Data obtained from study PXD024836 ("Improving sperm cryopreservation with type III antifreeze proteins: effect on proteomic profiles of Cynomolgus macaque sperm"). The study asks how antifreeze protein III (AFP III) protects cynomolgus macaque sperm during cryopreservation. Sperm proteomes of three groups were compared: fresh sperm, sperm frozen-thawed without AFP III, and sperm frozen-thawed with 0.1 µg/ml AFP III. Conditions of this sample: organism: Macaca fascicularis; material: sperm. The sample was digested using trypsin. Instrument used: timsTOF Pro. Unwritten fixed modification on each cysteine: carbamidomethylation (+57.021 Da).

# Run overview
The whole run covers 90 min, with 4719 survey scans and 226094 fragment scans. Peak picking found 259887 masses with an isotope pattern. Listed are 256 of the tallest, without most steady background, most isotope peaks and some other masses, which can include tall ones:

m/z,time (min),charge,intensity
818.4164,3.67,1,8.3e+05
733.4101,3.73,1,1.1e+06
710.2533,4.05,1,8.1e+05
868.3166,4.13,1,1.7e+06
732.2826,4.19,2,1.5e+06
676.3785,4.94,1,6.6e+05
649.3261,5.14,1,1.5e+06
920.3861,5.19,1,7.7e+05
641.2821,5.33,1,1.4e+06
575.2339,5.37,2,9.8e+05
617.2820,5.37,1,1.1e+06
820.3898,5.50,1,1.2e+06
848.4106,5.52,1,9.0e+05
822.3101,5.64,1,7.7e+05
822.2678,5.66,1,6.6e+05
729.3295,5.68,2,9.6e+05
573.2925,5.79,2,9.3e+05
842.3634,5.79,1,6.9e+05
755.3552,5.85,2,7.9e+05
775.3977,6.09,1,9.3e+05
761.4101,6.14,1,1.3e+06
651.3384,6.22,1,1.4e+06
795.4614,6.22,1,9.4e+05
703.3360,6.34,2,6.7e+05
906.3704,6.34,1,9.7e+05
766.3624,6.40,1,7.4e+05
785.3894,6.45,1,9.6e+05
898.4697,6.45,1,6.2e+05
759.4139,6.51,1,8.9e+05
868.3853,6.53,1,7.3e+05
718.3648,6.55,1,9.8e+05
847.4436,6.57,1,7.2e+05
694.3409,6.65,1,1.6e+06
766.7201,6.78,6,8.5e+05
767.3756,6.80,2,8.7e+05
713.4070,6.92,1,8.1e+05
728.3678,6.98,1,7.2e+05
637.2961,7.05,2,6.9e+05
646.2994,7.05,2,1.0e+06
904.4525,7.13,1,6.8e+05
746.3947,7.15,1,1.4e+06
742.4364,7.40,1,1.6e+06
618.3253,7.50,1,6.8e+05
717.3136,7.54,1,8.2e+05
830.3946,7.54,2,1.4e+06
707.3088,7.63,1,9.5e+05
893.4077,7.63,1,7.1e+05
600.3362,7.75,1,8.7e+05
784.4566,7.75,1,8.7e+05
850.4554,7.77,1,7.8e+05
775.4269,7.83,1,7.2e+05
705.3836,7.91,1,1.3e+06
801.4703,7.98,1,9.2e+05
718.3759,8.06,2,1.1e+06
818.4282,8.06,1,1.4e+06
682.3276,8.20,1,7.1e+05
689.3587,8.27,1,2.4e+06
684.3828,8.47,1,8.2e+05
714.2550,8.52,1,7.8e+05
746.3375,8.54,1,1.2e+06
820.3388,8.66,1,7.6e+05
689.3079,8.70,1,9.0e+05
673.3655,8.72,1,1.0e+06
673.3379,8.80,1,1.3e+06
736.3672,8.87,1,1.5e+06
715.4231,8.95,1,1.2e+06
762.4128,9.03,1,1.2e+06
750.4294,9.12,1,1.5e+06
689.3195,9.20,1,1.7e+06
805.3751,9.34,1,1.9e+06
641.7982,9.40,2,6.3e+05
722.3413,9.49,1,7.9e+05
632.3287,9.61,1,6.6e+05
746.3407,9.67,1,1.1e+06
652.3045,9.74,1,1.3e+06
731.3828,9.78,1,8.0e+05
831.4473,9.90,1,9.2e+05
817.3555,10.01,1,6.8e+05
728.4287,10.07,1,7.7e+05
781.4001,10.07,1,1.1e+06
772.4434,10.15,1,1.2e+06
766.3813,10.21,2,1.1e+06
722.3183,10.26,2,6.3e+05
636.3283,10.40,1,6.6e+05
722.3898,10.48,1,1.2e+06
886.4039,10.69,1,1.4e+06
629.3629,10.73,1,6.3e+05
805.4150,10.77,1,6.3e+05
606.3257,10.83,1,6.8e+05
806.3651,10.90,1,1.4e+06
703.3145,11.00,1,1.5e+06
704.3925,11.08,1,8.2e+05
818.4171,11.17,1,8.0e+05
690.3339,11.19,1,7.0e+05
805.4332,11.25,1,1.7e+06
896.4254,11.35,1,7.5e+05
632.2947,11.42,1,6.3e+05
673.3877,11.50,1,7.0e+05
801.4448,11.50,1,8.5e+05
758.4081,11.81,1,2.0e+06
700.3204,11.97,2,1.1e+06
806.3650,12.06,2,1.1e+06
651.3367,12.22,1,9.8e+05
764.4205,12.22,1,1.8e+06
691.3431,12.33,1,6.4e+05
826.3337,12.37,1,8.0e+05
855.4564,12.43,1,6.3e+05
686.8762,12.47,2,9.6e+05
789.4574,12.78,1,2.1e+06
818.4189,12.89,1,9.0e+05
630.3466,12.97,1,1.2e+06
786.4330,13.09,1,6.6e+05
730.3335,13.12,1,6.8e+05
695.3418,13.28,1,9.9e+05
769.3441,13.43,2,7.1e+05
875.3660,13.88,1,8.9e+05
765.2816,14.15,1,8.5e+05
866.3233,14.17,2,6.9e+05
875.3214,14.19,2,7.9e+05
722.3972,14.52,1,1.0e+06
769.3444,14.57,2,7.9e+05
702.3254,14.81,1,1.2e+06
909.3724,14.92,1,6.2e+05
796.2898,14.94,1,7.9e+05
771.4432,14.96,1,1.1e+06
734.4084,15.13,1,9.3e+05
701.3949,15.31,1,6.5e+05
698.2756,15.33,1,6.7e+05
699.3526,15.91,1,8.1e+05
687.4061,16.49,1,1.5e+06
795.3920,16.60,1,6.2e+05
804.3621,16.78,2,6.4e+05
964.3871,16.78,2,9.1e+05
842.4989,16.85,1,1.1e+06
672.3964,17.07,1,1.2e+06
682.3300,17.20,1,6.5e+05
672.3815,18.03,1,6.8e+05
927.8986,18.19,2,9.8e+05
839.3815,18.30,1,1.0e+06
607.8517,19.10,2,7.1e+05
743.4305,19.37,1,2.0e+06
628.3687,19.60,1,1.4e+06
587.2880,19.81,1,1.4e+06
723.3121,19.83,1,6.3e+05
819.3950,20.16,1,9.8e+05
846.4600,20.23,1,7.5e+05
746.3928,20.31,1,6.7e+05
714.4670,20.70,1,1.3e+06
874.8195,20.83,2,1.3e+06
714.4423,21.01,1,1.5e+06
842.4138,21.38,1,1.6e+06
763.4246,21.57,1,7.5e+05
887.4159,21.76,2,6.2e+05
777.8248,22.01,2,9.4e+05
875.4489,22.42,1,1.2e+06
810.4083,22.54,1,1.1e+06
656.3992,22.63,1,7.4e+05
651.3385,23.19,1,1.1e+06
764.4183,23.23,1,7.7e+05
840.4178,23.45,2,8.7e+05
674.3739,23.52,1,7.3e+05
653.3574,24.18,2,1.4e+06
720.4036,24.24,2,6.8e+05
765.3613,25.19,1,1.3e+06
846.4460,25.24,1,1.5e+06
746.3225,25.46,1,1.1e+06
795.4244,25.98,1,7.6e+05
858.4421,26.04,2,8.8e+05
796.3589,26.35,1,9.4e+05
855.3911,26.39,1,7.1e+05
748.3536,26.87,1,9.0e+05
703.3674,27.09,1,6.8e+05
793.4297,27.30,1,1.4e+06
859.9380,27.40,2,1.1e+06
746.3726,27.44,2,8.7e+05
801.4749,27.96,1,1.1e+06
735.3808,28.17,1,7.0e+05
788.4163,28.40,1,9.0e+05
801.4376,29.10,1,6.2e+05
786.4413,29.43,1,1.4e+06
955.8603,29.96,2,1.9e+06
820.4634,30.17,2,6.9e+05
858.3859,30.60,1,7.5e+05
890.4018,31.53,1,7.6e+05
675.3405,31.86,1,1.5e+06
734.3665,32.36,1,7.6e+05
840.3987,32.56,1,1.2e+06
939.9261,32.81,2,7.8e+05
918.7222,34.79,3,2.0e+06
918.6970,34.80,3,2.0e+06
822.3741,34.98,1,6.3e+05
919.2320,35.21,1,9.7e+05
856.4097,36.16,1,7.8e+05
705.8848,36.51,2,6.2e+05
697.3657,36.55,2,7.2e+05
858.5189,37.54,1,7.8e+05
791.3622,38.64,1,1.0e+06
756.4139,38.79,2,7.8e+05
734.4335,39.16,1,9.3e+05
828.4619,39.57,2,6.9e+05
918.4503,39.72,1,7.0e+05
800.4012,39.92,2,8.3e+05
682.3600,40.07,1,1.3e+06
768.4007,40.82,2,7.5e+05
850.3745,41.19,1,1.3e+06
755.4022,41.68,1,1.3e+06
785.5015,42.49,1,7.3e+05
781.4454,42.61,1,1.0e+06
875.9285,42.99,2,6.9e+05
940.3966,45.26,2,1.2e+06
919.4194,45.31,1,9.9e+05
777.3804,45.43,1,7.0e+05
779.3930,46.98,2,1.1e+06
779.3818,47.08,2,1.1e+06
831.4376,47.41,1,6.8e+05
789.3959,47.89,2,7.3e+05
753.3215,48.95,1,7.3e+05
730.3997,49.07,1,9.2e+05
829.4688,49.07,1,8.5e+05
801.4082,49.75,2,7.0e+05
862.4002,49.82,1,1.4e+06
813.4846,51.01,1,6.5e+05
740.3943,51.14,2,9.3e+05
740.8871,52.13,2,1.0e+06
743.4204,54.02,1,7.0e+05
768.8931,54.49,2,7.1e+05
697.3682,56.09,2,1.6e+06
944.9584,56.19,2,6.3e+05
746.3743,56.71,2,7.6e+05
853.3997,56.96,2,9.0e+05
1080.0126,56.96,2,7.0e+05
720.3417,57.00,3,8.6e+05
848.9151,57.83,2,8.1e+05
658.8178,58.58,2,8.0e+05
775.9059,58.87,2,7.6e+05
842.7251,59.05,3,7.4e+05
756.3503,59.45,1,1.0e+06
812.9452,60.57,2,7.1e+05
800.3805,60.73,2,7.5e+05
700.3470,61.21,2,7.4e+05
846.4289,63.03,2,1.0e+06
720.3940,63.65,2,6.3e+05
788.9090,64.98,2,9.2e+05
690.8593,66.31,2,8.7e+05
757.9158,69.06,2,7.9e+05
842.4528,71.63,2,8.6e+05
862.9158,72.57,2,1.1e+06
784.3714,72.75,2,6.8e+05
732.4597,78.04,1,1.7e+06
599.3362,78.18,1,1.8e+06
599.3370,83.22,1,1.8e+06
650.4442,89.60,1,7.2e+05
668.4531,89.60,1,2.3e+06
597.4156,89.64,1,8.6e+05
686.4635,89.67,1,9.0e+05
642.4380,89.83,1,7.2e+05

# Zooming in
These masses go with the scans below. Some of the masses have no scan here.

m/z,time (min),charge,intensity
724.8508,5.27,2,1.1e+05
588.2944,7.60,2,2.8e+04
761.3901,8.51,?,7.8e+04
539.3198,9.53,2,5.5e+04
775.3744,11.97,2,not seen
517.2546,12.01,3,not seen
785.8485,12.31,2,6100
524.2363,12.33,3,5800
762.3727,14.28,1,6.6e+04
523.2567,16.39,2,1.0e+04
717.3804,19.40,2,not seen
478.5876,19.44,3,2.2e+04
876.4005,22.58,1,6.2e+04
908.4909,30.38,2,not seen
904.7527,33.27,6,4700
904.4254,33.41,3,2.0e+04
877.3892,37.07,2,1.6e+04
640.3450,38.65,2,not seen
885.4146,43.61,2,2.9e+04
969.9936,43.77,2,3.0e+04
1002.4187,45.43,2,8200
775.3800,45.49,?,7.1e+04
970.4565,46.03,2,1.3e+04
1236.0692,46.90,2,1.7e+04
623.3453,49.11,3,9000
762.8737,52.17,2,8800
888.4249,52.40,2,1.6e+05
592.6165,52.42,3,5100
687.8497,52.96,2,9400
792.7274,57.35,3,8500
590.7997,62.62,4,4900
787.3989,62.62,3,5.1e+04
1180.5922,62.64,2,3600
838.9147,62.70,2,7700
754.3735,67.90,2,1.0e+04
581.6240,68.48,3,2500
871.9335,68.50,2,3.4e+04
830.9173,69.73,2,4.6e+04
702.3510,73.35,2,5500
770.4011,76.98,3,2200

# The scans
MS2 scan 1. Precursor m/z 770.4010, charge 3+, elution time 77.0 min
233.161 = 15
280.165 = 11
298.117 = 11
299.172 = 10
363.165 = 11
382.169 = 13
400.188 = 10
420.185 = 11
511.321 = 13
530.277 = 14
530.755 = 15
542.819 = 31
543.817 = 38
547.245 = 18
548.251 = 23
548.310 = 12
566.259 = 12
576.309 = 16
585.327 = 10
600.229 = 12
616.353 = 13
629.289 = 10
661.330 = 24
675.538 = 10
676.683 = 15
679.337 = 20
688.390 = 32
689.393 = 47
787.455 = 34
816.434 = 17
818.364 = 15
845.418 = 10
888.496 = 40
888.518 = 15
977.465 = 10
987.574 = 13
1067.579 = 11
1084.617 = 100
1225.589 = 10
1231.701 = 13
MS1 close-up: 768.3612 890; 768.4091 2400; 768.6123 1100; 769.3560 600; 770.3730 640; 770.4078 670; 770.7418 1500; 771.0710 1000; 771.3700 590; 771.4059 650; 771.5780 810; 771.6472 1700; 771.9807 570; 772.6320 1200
Best candidate: LFLSSMPSNTFPVTVLQNSVK (90%)
Matched peaks:
688.390: y(6)
787.455: y(7)
888.518: y(8)
987.574: y(9)
1084.617: y(10)
542.819: y(10)^2
1231.701: y(11)
616.353: y(11)^2
548.310: b(5)
679.337: b(6)
977.465: b(9)
1225.589: b(11)
661.330: b(6)-H2O
845.418: b(8)-H2O
233.161: a(2)
363.165: internal NTF
547.245: internal PSNTF

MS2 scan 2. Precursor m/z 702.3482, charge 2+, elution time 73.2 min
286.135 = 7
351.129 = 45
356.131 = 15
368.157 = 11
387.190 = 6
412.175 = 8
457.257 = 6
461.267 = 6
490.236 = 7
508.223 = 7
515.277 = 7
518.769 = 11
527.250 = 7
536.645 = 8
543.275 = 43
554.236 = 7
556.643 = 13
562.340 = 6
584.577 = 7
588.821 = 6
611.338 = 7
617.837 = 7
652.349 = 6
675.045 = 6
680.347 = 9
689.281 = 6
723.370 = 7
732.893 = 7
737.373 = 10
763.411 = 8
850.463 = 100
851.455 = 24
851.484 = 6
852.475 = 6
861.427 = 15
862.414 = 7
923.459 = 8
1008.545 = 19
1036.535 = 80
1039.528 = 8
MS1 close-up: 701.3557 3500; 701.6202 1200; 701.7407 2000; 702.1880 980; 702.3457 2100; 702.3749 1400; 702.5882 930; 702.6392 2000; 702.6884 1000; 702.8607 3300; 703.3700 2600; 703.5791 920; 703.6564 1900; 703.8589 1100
Best candidate: KEGDLPPLWWY (65%)
Matched peaks:
368.157: y(2)
554.236: y(3)
861.427: y(6)
543.275: b(5)
737.373: b(7)
850.463: b(8)
1036.535: b(9)
518.769: b(9)^2
412.175: b(4)-H2O
515.277: a(5)
1008.545: a(9)
680.347: internal PPLWW

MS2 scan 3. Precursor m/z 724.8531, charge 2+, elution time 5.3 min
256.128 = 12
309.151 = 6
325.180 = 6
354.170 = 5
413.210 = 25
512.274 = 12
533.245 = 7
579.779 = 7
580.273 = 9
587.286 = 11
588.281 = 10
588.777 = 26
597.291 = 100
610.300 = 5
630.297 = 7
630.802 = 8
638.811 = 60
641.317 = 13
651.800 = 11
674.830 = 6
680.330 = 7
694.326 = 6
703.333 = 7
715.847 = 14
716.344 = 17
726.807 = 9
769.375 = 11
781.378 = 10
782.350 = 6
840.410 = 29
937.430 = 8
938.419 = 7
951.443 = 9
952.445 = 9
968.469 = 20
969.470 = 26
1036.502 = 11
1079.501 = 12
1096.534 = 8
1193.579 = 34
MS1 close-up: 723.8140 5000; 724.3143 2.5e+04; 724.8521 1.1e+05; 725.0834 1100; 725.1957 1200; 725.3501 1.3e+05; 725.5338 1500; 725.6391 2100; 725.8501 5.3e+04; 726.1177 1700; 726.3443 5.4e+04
Best candidate: TAT(-18.01)PQQAQEVHEK (85%)
Matched peaks:
413.210: y(3)
512.274: y(4)
641.317: y(5)
769.375: y(6)
840.410: y(7)
968.469: y(8)
1096.534: y(9)
1193.579: y(10)
597.291: y(10)^2
638.811: y(11)^2
256.128: b(3)
680.330: b(7)
937.430: b(9)
1036.502: b(10)
587.286: b(11)^2
651.800: b(12)^2
951.443: y(8)-NH3
1079.501: y(9)-NH3
588.281: y(10)-H2O^2
588.777: y(10)-NH3^2
630.297: y(11)-NH3^2
715.847: prec-H2O^2
716.344: prec-NH3^2
309.151: internal T(-18.01)PQ
630.802: y(11)-NH3^2 isotope
952.445: y(8)-NH3 isotope

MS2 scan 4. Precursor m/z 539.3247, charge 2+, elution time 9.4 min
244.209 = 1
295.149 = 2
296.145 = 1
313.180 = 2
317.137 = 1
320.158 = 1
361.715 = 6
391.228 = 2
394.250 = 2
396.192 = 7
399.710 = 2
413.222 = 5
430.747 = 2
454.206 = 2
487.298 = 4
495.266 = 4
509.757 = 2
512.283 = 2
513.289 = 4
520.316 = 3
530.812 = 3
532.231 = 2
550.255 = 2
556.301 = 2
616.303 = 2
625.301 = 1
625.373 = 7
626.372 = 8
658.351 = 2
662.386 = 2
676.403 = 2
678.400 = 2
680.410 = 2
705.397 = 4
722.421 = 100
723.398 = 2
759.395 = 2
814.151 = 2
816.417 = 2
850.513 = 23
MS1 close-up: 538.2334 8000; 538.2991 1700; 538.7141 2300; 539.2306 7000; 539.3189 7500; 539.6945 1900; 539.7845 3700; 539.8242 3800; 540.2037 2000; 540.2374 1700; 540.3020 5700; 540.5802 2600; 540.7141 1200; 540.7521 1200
Best candidate: NIKPLVTHR (99%)
Matched peaks:
413.222: y(3)
512.283: y(4)
625.373: y(5)
722.421: y(6)
361.715: y(6)^2
850.513: y(7)
295.149: y(2)-NH3
396.192: y(3)-NH3
495.266: y(4)-NH3
705.397: y(6)-NH3
530.812: prec-NH3^2

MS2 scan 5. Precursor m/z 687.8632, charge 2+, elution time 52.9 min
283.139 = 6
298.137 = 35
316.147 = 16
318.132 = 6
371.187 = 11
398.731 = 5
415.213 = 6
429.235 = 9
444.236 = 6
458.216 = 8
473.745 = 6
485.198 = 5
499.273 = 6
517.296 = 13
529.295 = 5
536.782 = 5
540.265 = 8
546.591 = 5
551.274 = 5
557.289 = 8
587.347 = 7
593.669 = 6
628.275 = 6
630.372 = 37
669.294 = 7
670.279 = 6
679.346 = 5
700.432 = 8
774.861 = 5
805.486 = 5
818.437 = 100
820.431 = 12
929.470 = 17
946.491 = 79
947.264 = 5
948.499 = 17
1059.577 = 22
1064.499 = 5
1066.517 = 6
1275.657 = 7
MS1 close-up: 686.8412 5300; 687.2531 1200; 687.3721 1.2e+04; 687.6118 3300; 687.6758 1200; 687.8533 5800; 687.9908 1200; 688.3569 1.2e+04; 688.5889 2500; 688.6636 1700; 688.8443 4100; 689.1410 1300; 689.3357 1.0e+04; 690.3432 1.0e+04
Best candidate: VSEIQGMLQELK (99%)
Matched peaks:
517.296: y(4)
630.372: y(5)
818.437: y(7)
946.491: y(8)
473.745: y(8)^2
1059.577: y(9)
1275.657: y(11)
316.147: b(3)
429.235: b(4)
557.289: b(5)
929.470: y(8)-NH3
298.137: b(3)-H2O
540.265: b(5)-NH3
529.295: a(5)
679.346: prec-NH3^2
371.187: internal EIQ

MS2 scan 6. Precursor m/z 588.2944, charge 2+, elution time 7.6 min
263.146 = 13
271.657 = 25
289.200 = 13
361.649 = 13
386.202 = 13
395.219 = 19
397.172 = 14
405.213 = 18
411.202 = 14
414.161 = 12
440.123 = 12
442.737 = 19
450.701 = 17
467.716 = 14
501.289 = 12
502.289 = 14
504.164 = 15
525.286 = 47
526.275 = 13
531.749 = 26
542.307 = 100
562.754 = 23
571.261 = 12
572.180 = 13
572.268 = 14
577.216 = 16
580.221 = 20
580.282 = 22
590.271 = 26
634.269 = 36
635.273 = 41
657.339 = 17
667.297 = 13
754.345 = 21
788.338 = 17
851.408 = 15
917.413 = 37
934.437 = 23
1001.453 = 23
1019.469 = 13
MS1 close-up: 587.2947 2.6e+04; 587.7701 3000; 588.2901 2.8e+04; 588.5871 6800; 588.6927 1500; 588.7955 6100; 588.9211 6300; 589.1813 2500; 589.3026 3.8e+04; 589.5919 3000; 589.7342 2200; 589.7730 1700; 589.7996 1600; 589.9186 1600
Best candidate: LQYNDPNRR (99%)
Matched peaks:
542.307: y(4)
271.657: y(4)^2
657.339: y(5)
386.202: y(6)^2
934.437: y(7)
467.716: y(7)^2
531.749: y(8)^2
405.213: b(3)
634.269: b(5)
1001.453: b(8)
525.286: y(4)-NH3
263.146: y(4)-NH3^2
754.345: y(6)-NH3
917.413: y(7)-NH3

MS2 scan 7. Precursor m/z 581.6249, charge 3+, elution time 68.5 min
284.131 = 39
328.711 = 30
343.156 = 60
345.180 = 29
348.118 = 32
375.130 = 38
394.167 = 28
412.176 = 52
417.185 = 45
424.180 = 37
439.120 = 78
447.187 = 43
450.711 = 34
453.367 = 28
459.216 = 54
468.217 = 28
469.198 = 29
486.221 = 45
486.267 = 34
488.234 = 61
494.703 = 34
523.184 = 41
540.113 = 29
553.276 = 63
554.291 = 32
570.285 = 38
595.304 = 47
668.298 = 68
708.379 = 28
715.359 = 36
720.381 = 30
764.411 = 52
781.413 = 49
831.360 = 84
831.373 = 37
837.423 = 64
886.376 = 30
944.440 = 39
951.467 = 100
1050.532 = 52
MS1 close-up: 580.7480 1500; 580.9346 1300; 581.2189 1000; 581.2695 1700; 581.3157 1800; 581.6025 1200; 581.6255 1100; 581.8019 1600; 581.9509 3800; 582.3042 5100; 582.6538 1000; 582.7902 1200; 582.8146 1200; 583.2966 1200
Best candidate: QAQTGIISLYDCVFK (90%)
Matched peaks:
553.276: y(4)
668.298: y(5)
831.373: y(6)
944.440: y(7)
708.379: y(12)^2
486.221: b(5)
412.176: b(4)-NH3
468.217: b(5)-H2O
469.198: b(5)-NH3
781.413: b(8)-H2O
375.130: internal DCV
439.120: internal YDC

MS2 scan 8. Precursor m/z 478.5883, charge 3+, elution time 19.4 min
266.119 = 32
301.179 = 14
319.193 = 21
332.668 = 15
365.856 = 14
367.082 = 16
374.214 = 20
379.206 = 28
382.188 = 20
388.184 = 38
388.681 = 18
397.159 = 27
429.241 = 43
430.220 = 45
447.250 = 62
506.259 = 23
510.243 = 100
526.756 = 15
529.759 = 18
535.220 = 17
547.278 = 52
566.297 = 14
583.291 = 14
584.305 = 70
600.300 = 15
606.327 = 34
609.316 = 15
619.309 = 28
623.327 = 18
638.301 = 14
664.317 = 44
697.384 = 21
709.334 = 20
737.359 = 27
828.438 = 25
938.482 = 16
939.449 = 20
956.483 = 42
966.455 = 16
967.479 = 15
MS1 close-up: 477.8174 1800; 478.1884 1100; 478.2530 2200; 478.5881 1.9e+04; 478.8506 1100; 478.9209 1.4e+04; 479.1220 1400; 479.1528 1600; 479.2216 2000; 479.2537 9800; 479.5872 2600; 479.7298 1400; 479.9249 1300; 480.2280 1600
Best candidate: NLIHQMLHQATK (99%)
Matched peaks:
319.193: y(3)
447.250: y(4)
584.305: y(5)
697.384: y(6)
956.483: y(8)
547.278: y(9)^2
606.327: b(5)
737.359: b(6)
301.179: y(3)-H2O
429.241: y(4)-H2O
430.220: y(4)-NH3
566.297: y(5)-H2O
938.482: y(8)-H2O
939.449: y(8)-NH3
379.206: internal IHQ
382.188: internal MLH
397.159: internal HQM
510.243: internal IHQM

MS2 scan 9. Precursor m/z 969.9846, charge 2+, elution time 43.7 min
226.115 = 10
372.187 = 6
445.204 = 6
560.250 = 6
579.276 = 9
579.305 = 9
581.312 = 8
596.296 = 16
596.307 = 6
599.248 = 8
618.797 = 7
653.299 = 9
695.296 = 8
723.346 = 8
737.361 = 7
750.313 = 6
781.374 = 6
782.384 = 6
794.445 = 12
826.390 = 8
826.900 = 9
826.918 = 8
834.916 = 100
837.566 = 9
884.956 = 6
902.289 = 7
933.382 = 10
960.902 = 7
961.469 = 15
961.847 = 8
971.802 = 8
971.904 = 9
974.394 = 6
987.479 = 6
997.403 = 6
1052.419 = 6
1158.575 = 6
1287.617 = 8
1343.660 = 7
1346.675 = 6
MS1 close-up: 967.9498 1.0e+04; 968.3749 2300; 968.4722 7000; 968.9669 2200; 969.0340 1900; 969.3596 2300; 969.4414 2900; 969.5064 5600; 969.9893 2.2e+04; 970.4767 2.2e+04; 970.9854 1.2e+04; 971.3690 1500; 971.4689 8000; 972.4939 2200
Best candidate: GNVPVEGQTTYTISFTPK (60%)
Matched peaks:
579.305: y(5)
1343.660: y(12)
834.916: y(15)^2
596.296: b(6)
781.374: b(8)
579.276: b(6)-NH3
961.469: prec-NH3^2

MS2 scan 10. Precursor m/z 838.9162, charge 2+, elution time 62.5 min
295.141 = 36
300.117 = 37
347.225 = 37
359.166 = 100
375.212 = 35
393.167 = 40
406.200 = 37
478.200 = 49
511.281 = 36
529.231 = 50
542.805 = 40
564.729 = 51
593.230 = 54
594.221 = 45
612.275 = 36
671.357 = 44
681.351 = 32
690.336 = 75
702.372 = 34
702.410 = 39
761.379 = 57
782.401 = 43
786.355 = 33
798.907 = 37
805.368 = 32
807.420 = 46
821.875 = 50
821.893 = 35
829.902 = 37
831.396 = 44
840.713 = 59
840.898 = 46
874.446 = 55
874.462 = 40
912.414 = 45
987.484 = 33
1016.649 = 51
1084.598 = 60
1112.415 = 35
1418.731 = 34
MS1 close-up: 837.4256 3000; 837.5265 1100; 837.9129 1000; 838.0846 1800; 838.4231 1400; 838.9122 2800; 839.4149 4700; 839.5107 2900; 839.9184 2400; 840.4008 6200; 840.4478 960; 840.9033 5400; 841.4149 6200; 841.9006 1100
Best candidate: NPFM(+15.99)SPLLAPDSMLK (90%)
Matched peaks:
690.336: y(6)
761.379: y(7)
874.462: y(8)
1084.598: y(10)
542.805: y(10)^2
359.166: b(3)
593.230: b(5)
987.484: b(9)
529.231: b(5)-CH4SO
786.355: b(7)-NH3
829.902: prec-H2O^2
300.117: internal PDS

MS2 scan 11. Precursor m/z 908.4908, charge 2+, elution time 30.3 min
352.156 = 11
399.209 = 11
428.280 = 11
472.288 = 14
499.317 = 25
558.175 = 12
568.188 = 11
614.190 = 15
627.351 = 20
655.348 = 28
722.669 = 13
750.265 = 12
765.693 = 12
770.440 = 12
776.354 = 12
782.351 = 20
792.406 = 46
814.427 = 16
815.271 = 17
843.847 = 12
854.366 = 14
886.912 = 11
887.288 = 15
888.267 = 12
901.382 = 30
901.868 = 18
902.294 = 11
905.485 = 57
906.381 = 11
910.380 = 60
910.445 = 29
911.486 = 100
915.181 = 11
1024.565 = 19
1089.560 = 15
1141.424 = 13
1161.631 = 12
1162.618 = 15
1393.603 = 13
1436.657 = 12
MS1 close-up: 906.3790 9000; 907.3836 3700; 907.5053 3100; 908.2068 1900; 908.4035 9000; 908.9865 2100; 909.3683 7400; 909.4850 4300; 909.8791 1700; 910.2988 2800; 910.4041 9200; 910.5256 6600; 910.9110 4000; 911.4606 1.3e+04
Best candidate: YLQLHHLPPEQLATR (85%)
Matched peaks:
814.427: y(7)
911.486: y(8)
1024.565: y(9)
1161.631: y(10)
655.348: b(5)
792.406: b(6)
905.485: b(7)
399.209: y(7)-NH3^2
627.351: a(5)

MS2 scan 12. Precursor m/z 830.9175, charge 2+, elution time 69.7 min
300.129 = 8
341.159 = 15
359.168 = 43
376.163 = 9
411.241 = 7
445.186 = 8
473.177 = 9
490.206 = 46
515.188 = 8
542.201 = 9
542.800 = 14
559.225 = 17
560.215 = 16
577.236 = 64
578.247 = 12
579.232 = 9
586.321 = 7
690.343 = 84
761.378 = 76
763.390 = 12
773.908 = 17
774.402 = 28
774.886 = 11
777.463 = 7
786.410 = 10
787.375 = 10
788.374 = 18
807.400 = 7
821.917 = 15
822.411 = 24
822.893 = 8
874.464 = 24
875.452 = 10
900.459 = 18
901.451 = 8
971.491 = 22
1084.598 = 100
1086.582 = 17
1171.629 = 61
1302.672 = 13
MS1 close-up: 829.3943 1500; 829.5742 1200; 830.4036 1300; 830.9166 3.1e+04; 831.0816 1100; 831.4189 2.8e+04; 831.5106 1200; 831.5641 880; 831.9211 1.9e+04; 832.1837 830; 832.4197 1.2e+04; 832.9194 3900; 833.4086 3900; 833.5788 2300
Relative to scan 10, the neutral mass is about 16.00 Da lighter. Shared peaks include scan 10's b(3), y(6), y(7), y(8), y(10) and y(10)^2. Moved by the same mass: scan 10's b(5) to 577.236, b(9) to 971.491.
Best candidate: NPFMSPLLAPDSMLK (99%)
Matched peaks:
690.343: y(6)
761.378: y(7)
874.464: y(8)
1084.598: y(10)
542.800: y(10)^2
1171.629: y(11)
586.321: y(11)^2
1302.672: y(12)
773.908: y(14)^2
359.168: b(3)
490.206: b(4)
577.236: b(5)
787.375: b(7)
900.459: b(8)
971.491: b(9)
341.159: b(3)-H2O
473.177: b(4)-NH3
559.225: b(5)-H2O
560.215: b(5)-NH3
821.917: prec-H2O^2
822.411: prec-NH3^2

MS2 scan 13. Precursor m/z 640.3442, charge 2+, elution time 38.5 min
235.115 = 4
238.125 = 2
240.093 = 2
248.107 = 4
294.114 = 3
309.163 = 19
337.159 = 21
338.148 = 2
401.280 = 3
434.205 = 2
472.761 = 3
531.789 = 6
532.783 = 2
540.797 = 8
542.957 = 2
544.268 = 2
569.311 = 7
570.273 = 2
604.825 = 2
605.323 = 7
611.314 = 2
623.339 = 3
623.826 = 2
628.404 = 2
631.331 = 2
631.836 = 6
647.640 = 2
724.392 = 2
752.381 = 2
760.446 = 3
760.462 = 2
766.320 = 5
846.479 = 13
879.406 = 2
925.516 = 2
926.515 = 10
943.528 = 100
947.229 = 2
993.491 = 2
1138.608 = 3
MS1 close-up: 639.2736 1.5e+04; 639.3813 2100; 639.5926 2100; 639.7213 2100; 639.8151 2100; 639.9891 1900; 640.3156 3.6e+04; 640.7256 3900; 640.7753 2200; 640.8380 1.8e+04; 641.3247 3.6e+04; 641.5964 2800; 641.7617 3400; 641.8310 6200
Best candidate: AAGHPSMNLLLR (99%)
Matched peaks:
401.280: y(3)
628.404: y(5)
846.479: y(7)
943.528: y(8)
540.797: y(9)^2
569.311: y(10)^2
604.825: y(11)^2
337.159: b(4)
434.205: b(5)
766.320: b(8)
879.406: b(9)
925.516: y(8)-H2O
531.789: y(9)-H2O^2
309.163: a(4)
631.331: prec-H2O^2
631.836: prec-NH3^2
235.115: internal HP

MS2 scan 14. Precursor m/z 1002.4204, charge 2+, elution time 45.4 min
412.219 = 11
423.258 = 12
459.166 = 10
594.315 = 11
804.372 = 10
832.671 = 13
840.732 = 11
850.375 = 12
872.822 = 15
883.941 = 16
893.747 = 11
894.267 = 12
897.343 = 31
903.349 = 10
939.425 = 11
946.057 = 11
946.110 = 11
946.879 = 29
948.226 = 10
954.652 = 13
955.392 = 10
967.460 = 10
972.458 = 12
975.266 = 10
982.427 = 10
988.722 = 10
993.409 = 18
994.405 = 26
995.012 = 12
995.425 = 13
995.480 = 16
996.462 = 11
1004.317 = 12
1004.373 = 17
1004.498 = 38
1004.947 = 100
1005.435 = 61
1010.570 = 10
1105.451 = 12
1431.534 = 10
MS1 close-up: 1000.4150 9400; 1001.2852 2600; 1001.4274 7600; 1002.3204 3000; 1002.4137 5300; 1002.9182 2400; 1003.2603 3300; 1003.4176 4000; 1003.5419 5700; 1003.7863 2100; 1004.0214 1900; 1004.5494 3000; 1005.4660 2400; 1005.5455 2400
Best candidate: LPNSCNTDFDCQEYLK (55%)
Matched peaks:
423.258: y(3)
897.343: y(14)^2
412.219: b(4)
993.409: prec-H2O^2

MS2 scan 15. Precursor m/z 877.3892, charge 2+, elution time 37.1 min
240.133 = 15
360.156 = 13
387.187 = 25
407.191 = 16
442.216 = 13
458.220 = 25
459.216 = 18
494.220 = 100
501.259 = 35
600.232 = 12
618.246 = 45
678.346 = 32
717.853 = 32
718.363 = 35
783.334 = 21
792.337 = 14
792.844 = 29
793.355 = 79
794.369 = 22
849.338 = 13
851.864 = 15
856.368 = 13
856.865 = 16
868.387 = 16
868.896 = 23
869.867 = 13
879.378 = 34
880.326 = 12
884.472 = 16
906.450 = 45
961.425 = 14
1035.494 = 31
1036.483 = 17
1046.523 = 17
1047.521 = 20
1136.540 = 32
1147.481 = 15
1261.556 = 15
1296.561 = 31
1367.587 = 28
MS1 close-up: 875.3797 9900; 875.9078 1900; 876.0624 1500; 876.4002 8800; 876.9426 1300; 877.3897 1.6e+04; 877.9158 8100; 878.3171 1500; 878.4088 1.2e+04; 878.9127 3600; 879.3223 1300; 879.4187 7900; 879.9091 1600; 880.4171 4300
Best candidate: AVSEACTEIDAISMEK (99%)
Matched peaks:
407.191: y(3)
494.220: y(4)
678.346: y(6)
793.355: y(7)
906.450: y(8)
1035.494: y(9)
1136.540: y(10)
1296.561: y(11)
1367.587: y(12)
792.337: y(14)^2
387.187: b(4)
458.220: b(5)
618.246: b(6)
961.425: b(9)
1147.481: b(11)
783.334: y(14)-H2O^2
240.133: b(3)-H2O
600.232: b(6)-H2O
868.387: prec-H2O^2
868.896: prec-NH3^2

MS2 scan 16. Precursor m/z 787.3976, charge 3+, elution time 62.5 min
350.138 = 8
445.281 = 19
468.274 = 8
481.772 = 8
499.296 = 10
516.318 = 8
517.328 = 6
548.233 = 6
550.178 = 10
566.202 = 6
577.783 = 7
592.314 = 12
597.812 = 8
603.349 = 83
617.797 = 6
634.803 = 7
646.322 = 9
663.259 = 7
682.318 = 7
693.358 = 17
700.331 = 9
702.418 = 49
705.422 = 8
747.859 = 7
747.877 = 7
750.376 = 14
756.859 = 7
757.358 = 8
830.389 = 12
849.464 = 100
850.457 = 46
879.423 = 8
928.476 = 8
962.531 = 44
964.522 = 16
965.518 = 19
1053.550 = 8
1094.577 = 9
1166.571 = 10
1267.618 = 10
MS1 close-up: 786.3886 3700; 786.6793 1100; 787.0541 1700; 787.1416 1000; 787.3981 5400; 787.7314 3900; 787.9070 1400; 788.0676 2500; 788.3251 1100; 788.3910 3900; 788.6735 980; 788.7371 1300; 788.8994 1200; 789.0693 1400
Best candidate: NLHNITGVLMTDSDFVSAVK(+43.01)R (90%)
Matched peaks:
445.281: y(3)
516.318: y(4)
603.349: y(5)
702.418: y(6)
964.522: y(8)
1166.571: y(10)
1267.618: y(11)
592.314: b(5)
693.358: b(6)
750.376: b(7)
849.464: b(8)
962.531: b(9)
481.772: b(9)^2
597.812: b(11)^2
879.423: b(16)^2
499.296: y(4)-NH3
747.859: y(13)-NH3^2
646.322: b(12)-H2O^2
965.518: y(8) isotope

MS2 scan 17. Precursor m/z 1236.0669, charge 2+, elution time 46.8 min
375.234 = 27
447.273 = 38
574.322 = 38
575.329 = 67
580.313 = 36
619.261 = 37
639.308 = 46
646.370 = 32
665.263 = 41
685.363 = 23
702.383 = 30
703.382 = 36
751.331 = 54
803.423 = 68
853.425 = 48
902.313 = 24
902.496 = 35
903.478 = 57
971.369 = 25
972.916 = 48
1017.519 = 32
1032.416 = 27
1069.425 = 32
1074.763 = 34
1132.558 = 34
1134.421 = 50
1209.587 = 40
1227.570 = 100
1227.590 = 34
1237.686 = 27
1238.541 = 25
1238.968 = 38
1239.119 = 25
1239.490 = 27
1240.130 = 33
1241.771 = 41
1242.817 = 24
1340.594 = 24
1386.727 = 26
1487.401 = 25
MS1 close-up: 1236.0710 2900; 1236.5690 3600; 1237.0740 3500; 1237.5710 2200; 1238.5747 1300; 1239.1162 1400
Best candidate: YGTSNLDTSEGTLDDVTGAGAASLR (90%)
Matched peaks:
375.234: y(3)
574.322: y(6)
702.383: y(8)
803.423: y(9)
902.496: y(10)
1017.519: y(11)
1132.558: y(12)
751.331: b(7)
685.363: y(8)-NH3
619.261: b(6)-NH3
1227.570: prec-NH3^2

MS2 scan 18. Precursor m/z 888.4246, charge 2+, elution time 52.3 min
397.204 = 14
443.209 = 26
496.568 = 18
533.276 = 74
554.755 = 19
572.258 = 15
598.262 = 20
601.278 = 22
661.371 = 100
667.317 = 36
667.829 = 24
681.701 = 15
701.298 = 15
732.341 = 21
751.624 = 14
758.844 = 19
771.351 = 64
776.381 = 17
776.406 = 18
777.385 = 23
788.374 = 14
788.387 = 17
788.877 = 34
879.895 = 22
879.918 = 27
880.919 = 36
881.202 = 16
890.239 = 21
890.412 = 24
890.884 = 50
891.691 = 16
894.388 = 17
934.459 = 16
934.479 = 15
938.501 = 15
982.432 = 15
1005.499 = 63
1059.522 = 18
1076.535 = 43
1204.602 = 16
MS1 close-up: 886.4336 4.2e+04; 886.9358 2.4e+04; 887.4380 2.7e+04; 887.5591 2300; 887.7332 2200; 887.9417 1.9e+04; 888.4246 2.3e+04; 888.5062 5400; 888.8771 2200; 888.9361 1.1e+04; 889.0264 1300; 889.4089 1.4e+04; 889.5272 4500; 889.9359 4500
Best candidate: AELEEQAASADKPNFR (99%)
Matched peaks:
533.276: y(4)
661.371: y(5)
776.406: y(6)
934.479: y(8)
1005.499: y(9)
1076.535: y(10)
1204.602: y(11)
667.317: y(12)^2
788.387: y(14)^2
443.209: b(4)
572.258: b(5)
771.351: b(7)
1059.522: y(10)-NH3
982.432: b(10)-H2O
879.918: prec-NH3^2

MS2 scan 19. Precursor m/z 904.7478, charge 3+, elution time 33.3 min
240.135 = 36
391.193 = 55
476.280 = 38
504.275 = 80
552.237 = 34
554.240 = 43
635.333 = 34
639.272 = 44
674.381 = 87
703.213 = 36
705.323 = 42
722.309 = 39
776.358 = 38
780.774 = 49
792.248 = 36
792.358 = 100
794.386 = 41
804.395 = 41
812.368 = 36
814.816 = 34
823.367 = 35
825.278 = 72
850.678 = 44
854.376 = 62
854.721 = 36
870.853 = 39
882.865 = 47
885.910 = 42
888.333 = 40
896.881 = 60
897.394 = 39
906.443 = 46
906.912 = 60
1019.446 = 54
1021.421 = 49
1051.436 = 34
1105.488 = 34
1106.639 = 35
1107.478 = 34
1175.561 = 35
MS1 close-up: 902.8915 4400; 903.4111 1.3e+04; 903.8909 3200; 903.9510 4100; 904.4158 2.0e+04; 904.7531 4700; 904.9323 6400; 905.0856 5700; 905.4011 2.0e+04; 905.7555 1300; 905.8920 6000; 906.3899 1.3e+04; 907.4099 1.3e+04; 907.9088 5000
Best candidate: unassigned

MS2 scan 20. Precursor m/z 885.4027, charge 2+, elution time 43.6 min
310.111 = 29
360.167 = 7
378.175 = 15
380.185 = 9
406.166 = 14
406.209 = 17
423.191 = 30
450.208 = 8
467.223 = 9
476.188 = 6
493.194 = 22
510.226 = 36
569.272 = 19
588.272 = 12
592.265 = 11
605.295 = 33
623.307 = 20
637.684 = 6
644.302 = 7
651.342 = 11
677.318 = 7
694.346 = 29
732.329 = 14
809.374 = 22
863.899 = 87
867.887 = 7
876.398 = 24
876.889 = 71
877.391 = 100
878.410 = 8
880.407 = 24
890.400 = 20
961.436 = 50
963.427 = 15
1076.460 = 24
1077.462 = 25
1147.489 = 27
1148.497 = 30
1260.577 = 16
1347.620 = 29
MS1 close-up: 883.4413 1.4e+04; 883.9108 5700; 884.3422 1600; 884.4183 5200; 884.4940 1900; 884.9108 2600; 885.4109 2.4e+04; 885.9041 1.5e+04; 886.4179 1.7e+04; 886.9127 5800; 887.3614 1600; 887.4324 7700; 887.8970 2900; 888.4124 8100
Compared with scan 15, this peptide measures about 16.03 Da heavier. Recurring here: that scan's b(9) and b(11). Moved by the same mass: scan 15's y(7) to 809.374.
Best candidate: AVSEACTEIDAISM(+15.99)EK (85%)
Matched peaks:
423.191: y(3)
510.226: y(4)
623.307: y(5)
694.346: y(6)
809.374: y(7)
961.436: b(9)
1076.460: b(10)
1147.489: b(11)
1260.577: b(12)
1347.620: b(13)
406.166: y(3)-NH3
493.194: y(4)-NH3
605.295: y(5)-H2O
677.318: y(6)-NH3
876.398: prec-H2O^2
876.889: prec-NH3^2
877.391: prec-NH3^2 isotope
1077.462: b(10) isotope
1148.497: b(11) isotope

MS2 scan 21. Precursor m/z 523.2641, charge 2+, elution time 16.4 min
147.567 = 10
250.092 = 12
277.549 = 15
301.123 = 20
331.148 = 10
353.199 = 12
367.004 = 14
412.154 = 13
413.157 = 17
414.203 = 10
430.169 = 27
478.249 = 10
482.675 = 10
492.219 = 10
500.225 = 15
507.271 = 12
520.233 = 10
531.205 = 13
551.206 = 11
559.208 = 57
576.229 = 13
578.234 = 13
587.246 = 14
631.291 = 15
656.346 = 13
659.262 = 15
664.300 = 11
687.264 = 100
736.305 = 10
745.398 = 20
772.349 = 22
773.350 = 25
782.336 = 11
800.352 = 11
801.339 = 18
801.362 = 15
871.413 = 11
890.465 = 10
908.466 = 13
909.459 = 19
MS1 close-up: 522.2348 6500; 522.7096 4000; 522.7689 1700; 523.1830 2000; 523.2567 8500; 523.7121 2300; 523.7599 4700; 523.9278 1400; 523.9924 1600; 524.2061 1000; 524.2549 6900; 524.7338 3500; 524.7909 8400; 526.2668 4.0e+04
Best candidate: HYEEQLVK (99%)
Matched peaks:
745.398: y(6)
908.466: y(7)
301.123: b(2)
430.169: b(3)
559.208: b(4)
687.264: b(5)
800.352: b(6)
890.465: y(7)-H2O
412.154: b(3)-H2O
782.336: b(6)-H2O

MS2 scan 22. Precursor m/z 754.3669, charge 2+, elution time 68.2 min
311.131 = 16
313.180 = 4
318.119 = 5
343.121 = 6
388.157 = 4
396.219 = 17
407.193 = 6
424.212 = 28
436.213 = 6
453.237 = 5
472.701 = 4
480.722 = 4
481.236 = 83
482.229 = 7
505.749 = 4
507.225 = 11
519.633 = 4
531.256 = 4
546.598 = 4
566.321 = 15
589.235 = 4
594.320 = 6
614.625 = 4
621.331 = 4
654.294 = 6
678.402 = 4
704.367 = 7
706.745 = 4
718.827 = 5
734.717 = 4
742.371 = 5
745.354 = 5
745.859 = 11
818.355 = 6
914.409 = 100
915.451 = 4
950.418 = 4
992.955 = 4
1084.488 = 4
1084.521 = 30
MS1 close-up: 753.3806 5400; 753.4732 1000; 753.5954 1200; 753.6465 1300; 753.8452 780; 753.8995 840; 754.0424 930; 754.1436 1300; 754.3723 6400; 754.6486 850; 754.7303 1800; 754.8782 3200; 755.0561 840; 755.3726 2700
Best candidate: (-17.03)-QGAAIGIPYFTACR (90%)
Matched peaks:
507.225: y(4)
654.294: y(5)
914.409: y(7)
1084.521: y(9)
311.131: b(4)
424.212: b(5)
481.236: b(6)
594.320: b(7)
318.119: y(2)-NH3
407.193: b(5)-NH3
396.219: a(5)
453.237: a(6)
566.321: a(7)
745.354: prec-H2O^2
745.859: prec-NH3^2
313.180: internal GAAI

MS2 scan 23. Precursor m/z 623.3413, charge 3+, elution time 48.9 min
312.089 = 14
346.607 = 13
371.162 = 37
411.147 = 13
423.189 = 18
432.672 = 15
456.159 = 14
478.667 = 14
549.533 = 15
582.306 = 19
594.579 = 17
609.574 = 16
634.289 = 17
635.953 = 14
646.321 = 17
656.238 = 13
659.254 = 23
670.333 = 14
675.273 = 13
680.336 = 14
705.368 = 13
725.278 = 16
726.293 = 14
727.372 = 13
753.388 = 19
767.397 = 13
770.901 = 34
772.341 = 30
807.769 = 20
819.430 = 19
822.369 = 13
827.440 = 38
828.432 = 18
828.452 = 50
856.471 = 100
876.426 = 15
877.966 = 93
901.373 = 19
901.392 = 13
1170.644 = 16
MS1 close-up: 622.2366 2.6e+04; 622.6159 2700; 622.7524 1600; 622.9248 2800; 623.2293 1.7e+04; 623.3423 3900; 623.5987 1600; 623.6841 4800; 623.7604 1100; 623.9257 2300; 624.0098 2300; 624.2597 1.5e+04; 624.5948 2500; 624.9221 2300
Best candidate: ITINQQWKPIEELQK (90%)
Matched peaks:
646.321: y(5)
856.471: y(7)
1170.644: y(9)
770.901: y(12)^2
827.440: y(13)^2
877.966: y(14)^2
705.368: y(11)-NH3^2
371.162: internal NQQ
582.306: internal PIEEL

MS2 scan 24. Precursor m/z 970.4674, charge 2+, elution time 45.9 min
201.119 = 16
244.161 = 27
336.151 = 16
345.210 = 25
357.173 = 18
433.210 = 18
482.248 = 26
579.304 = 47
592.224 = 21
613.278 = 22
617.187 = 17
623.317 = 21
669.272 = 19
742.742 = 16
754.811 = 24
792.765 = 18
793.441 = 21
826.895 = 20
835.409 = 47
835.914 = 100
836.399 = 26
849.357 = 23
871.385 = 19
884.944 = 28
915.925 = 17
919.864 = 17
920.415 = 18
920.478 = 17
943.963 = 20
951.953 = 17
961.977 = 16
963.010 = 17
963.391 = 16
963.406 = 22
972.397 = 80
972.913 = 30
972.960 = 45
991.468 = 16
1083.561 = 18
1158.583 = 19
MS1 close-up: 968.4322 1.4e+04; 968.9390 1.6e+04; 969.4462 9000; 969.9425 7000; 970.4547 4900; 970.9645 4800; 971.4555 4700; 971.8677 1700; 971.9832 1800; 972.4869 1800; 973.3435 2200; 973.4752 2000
Best candidate: GNVPVEGQ(+0.98)TTYTISFTPK (65%)
Matched peaks:
244.161: y(2)
345.210: y(3)
579.304: y(5)
793.441: y(7)
1158.583: y(10)
835.409: y(15)^2
884.944: y(16)^2
826.895: y(15)-NH3^2
961.977: prec-NH3^2
336.151: internal SFT
613.278: internal PVEGQ(+0.98)T

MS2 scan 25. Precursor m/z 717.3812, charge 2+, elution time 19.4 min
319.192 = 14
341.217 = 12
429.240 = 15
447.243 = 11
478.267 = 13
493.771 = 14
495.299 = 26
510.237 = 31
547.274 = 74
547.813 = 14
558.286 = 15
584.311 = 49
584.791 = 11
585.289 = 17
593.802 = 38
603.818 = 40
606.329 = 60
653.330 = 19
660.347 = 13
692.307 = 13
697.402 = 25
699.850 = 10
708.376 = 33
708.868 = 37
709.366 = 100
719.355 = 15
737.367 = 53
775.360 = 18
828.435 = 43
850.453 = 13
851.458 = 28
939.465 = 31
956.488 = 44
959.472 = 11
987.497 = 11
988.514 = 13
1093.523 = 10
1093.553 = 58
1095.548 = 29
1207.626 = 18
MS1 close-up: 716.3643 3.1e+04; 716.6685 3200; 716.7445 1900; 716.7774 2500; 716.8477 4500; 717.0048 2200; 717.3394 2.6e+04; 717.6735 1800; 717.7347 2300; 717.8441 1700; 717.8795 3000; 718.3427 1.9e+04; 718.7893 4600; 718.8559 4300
Same neutral mass as scan 8, at another charge and at about the same time. The peaks in common include that scan's b(5), b(6), y(3), y(4), y(5), y(8) and y(9)^2.
Best candidate: NLIHQMLHQATK (99%)
Matched peaks:
319.192: y(3)
447.243: y(4)
584.311: y(5)
697.402: y(6)
828.435: y(7)
956.488: y(8)
1093.553: y(9)
547.274: y(9)^2
603.818: y(10)^2
660.347: y(11)^2
341.217: b(3)
478.267: b(4)
606.329: b(5)
737.367: b(6)
850.453: b(7)
987.497: b(8)
558.286: b(9)^2
593.802: b(10)^2
429.240: y(4)-H2O
939.465: y(8)-NH3
719.355: b(6)-H2O
584.791: b(10)-H2O^2
585.289: b(10)-NH3^2
708.376: prec-H2O^2
708.868: prec-NH3^2

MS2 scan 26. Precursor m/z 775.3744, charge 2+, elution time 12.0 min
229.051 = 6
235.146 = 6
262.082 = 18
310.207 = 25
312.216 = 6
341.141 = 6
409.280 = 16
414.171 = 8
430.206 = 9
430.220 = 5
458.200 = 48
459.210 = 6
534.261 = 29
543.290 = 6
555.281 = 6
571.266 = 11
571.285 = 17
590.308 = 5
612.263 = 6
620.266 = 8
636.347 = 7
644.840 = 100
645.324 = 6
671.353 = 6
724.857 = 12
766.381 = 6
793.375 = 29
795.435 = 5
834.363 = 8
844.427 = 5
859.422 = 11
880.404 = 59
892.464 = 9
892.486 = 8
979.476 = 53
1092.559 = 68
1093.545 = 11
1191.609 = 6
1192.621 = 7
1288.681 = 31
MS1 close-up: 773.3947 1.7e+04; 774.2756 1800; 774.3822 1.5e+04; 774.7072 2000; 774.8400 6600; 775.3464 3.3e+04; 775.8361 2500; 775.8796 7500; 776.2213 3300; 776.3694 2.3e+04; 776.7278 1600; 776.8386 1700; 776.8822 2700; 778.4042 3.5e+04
Best candidate: TCPVIVSSTAHYSK (99%)
Matched peaks:
534.261: y(4)
793.375: y(7)
880.404: y(8)
979.476: y(9)
1092.559: y(10)
1191.609: y(11)
1288.681: y(12)
644.840: y(12)^2
724.857: y(13)^2
262.082: b(2)
458.200: b(4)
571.285: b(5)
844.427: b(8)
430.206: a(4)
543.290: a(5)
766.381: prec-H2O^2
310.207: internal PVI
409.280: internal PVIV
1192.621: y(11) isotope

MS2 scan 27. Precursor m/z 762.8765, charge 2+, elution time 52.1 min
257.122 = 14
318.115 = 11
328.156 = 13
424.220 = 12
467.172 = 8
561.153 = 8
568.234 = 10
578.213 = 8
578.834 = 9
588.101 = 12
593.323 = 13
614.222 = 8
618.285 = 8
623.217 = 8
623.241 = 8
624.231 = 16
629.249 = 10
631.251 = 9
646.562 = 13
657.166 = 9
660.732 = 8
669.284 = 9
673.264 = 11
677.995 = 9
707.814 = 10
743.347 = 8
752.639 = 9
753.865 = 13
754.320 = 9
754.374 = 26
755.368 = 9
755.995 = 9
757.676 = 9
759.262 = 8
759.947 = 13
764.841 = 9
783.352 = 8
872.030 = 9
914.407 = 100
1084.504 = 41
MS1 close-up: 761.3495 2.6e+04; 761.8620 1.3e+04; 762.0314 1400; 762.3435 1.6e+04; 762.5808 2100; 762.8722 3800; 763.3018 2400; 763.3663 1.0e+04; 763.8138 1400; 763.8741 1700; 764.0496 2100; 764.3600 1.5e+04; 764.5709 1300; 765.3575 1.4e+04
Against scan 22, the neutral mass is about 17.02 Da heavier. Recurring here: that scan's y(7) and y(9). Shifted by that mass: that scan's b(4) to 328.156.
Best candidate: QGAAIGIPYFTACR (90%)
Matched peaks:
914.407: y(7)
1084.504: y(9)
257.122: b(3)
328.156: b(4)
424.220: b(5)-NH3
753.865: prec-H2O^2
754.374: prec-NH3^2

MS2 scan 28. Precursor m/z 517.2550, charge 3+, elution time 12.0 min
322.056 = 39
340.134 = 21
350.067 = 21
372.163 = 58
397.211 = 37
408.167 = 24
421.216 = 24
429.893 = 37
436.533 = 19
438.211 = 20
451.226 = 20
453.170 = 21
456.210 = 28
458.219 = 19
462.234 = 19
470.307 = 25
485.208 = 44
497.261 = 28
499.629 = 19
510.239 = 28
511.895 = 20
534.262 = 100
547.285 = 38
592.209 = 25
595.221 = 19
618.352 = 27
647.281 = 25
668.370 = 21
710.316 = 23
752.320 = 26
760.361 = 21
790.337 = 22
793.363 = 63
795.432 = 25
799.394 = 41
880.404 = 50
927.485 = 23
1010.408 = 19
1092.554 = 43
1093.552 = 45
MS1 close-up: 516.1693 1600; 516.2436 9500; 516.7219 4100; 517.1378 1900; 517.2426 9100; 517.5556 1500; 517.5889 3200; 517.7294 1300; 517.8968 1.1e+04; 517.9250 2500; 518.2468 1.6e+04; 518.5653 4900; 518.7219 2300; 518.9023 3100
The same neutral mass as scan 26, at another charge and at about the same time. Recurring here: scan 26's y(4), y(8) and y(10).
Best candidate: TCPVIVSSTAHYSK (90%)
Matched peaks:
397.211: y(3)
534.262: y(4)
880.404: y(8)
1092.554: y(10)
1093.552: y(10) isotope

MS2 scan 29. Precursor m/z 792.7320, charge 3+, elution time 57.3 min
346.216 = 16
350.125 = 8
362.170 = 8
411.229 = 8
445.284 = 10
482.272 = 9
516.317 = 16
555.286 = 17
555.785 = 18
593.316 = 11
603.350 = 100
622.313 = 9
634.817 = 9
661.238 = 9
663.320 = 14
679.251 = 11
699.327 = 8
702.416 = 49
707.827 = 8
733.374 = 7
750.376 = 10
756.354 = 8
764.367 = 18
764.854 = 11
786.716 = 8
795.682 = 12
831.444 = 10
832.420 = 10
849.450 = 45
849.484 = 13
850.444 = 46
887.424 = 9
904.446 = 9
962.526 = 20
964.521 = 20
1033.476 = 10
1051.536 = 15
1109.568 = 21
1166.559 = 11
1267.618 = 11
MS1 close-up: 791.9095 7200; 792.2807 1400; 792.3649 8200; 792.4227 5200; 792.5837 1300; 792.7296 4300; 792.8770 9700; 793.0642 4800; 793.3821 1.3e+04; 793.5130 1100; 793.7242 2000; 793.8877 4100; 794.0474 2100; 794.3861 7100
Compared with scan 16, the neutral mass is about 16.00 Da heavier. Recurring here: that scan's b(9), y(3), y(4), y(5), y(6), y(8), y(10) and y(11). Moved by the same mass, divided by the ion's charge: that scan's b(16)^2 to 887.424.
Best candidate: NLHNITGVLM(+15.99)TDSDFVSAVK(+43.01)R (90%)
Matched peaks:
346.216: y(2)
445.284: y(3)
516.317: y(4)
603.350: y(5)
702.416: y(6)
849.484: y(7)
964.521: y(8)
1051.536: y(9)
1166.559: y(10)
1267.618: y(11)
707.827: y(12)^2
750.376: b(7)
849.450: b(8)
962.526: b(9)
1109.568: b(10)
555.286: b(10)^2
663.320: b(12)^2
764.367: b(14)^2
887.424: b(16)^2
699.327: y(12)-NH3^2
831.444: b(8)-H2O
832.420: b(8)-NH3
786.716: prec-H2O^3
362.170: internal LM(+15.99)T
555.785: b(10)^2 isotope

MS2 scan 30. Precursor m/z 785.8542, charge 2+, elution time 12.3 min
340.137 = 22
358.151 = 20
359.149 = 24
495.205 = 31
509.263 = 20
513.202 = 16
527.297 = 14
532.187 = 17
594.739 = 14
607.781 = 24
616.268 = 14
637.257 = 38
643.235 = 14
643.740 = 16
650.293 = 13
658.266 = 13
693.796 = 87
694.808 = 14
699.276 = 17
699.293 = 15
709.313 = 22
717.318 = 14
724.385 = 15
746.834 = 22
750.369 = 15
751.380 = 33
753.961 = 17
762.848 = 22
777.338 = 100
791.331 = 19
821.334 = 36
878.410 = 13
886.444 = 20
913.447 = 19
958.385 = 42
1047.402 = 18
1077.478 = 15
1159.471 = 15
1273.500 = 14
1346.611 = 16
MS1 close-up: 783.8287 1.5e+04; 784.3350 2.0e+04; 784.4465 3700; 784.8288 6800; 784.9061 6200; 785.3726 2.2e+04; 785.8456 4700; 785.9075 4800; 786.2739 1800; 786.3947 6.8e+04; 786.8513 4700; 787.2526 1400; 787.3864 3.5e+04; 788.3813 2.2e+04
Best candidate: ALLNNSHYYHMAH (99%)
Matched peaks:
358.151: y(3)
495.205: y(4)
658.266: y(5)
821.334: y(6)
958.385: y(7)
1159.471: y(9)
1273.500: y(10)
637.257: y(10)^2
693.796: y(11)^2
750.369: b(7)
913.447: b(8)
509.263: b(5)-NH3
777.338: prec-NH3^2

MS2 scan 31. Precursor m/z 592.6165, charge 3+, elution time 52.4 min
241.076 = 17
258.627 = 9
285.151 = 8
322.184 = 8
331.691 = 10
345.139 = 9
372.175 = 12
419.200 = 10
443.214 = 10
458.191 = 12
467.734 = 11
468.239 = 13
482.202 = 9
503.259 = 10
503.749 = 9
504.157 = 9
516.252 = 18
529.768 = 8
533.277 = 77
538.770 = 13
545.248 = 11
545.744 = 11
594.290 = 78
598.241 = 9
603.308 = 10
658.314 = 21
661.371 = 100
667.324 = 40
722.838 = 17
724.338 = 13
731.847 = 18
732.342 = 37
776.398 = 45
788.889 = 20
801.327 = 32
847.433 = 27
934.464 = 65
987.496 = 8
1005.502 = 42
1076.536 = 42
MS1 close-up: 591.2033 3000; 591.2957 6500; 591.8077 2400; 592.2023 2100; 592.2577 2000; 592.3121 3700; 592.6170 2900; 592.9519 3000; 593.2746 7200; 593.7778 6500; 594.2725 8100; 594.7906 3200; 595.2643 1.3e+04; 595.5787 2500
The same neutral mass as scan 18, at another charge and at about the same time. Recurring here: scan 18's b(4), y(4), y(5), y(6), y(8), y(9), y(10) and y(12)^2.
Best candidate: AELEEQAASADKPNFR (99%)
Matched peaks:
322.184: y(2)
533.277: y(4)
661.371: y(5)
776.398: y(6)
847.433: y(7)
934.464: y(8)
467.734: y(8)^2
1005.502: y(9)
503.259: y(9)^2
1076.536: y(10)
538.770: y(10)^2
667.324: y(12)^2
731.847: y(13)^2
443.214: b(4)
419.200: y(3)-NH3
516.252: y(4)-NH3
258.627: y(4)-NH3^2
987.496: y(9)-H2O
529.768: y(10)-H2O^2
594.290: y(11)-NH3^2
658.314: y(12)-H2O^2
722.838: y(13)-H2O^2
345.139: internal ASAD
372.175: internal ELE
468.239: y(8)^2 isotope

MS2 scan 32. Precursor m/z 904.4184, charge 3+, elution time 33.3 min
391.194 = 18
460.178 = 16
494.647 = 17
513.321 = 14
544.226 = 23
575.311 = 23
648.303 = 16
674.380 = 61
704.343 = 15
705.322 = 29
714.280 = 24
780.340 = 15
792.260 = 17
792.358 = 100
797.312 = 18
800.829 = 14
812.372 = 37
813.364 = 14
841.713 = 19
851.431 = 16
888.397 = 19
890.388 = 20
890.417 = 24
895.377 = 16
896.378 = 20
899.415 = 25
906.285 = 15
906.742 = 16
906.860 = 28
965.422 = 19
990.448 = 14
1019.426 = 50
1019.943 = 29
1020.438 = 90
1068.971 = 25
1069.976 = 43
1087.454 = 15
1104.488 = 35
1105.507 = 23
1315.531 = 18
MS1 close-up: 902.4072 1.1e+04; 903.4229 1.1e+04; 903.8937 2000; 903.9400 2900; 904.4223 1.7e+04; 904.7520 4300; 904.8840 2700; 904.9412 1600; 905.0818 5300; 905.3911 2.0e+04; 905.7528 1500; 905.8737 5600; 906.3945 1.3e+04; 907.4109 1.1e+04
Best candidate: YLNLAVPIHSCEVQPTHCSQDSR (60%)
Matched peaks:
1087.454: y(9)
544.226: y(9)^2
1019.426: y(17)^2
1068.971: y(18)^2
1104.488: y(19)^2
812.372: y(21)^3
391.194: b(3)
575.311: b(5)
674.380: b(6)

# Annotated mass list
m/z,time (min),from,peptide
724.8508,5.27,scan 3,TAT(-18.01)PQQAQEVHEK
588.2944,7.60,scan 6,LQYNDPNRR
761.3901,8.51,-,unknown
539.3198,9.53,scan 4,NIKPLVTHR
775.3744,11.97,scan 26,TCPVIVSSTAHYSK
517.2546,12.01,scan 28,TCPVIVSSTAHYSK
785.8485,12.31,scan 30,ALLNNSHYYHMAH
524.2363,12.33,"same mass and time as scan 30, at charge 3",ALLNNSHYYHMAH
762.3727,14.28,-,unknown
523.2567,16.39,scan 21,HYEEQLVK
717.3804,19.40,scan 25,NLIHQMLHQATK
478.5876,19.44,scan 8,NLIHQMLHQATK
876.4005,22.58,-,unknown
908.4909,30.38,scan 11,YLQLHHLPPEQLATR
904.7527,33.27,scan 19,unknown
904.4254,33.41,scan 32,YLNLAVPIHSCEVQPTHCSQDSR (uncertain)
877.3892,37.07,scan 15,AVSEACTEIDAISMEK
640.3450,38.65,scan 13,AAGHPSMNLLLR
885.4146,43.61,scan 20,AVSEACTEIDAISM(+15.99)EK
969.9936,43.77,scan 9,GNVPVEGQTTYTISFTPK (uncertain)
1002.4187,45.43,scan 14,LPNSCNTDFDCQEYLK (uncertain)
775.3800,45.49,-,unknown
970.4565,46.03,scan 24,GNVPVEGQ(+0.98)TTYTISFTPK (uncertain)
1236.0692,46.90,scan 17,YGTSNLDTSEGTLDDVTGAGAASLR
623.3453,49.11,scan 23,ITINQQWKPIEELQK
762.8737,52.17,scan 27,QGAAIGIPYFTACR
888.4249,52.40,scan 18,AELEEQAASADKPNFR
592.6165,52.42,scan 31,AELEEQAASADKPNFR
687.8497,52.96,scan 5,VSEIQGMLQELK
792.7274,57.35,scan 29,NLHNITGVLM(+15.99)TDSDFVSAVK(+43.01)R
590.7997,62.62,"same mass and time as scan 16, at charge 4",NLHNITGVLMTDSDFVSAVK(+43.01)R
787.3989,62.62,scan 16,NLHNITGVLMTDSDFVSAVK(+43.01)R
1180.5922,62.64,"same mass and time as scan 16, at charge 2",NLHNITGVLMTDSDFVSAVK(+43.01)R
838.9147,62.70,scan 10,NPFM(+15.99)SPLLAPDSMLK
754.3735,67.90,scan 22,(-17.03)-QGAAIGIPYFTACR
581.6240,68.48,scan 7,QAQTGIISLYDCVFK
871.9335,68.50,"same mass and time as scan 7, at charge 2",QAQTGIISLYDCVFK
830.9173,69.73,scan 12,NPFMSPLLAPDSMLK
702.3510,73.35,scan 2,KEGDLPPLWWY (uncertain)
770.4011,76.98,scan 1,LFLSSMPSNTFPVTVLQNSVK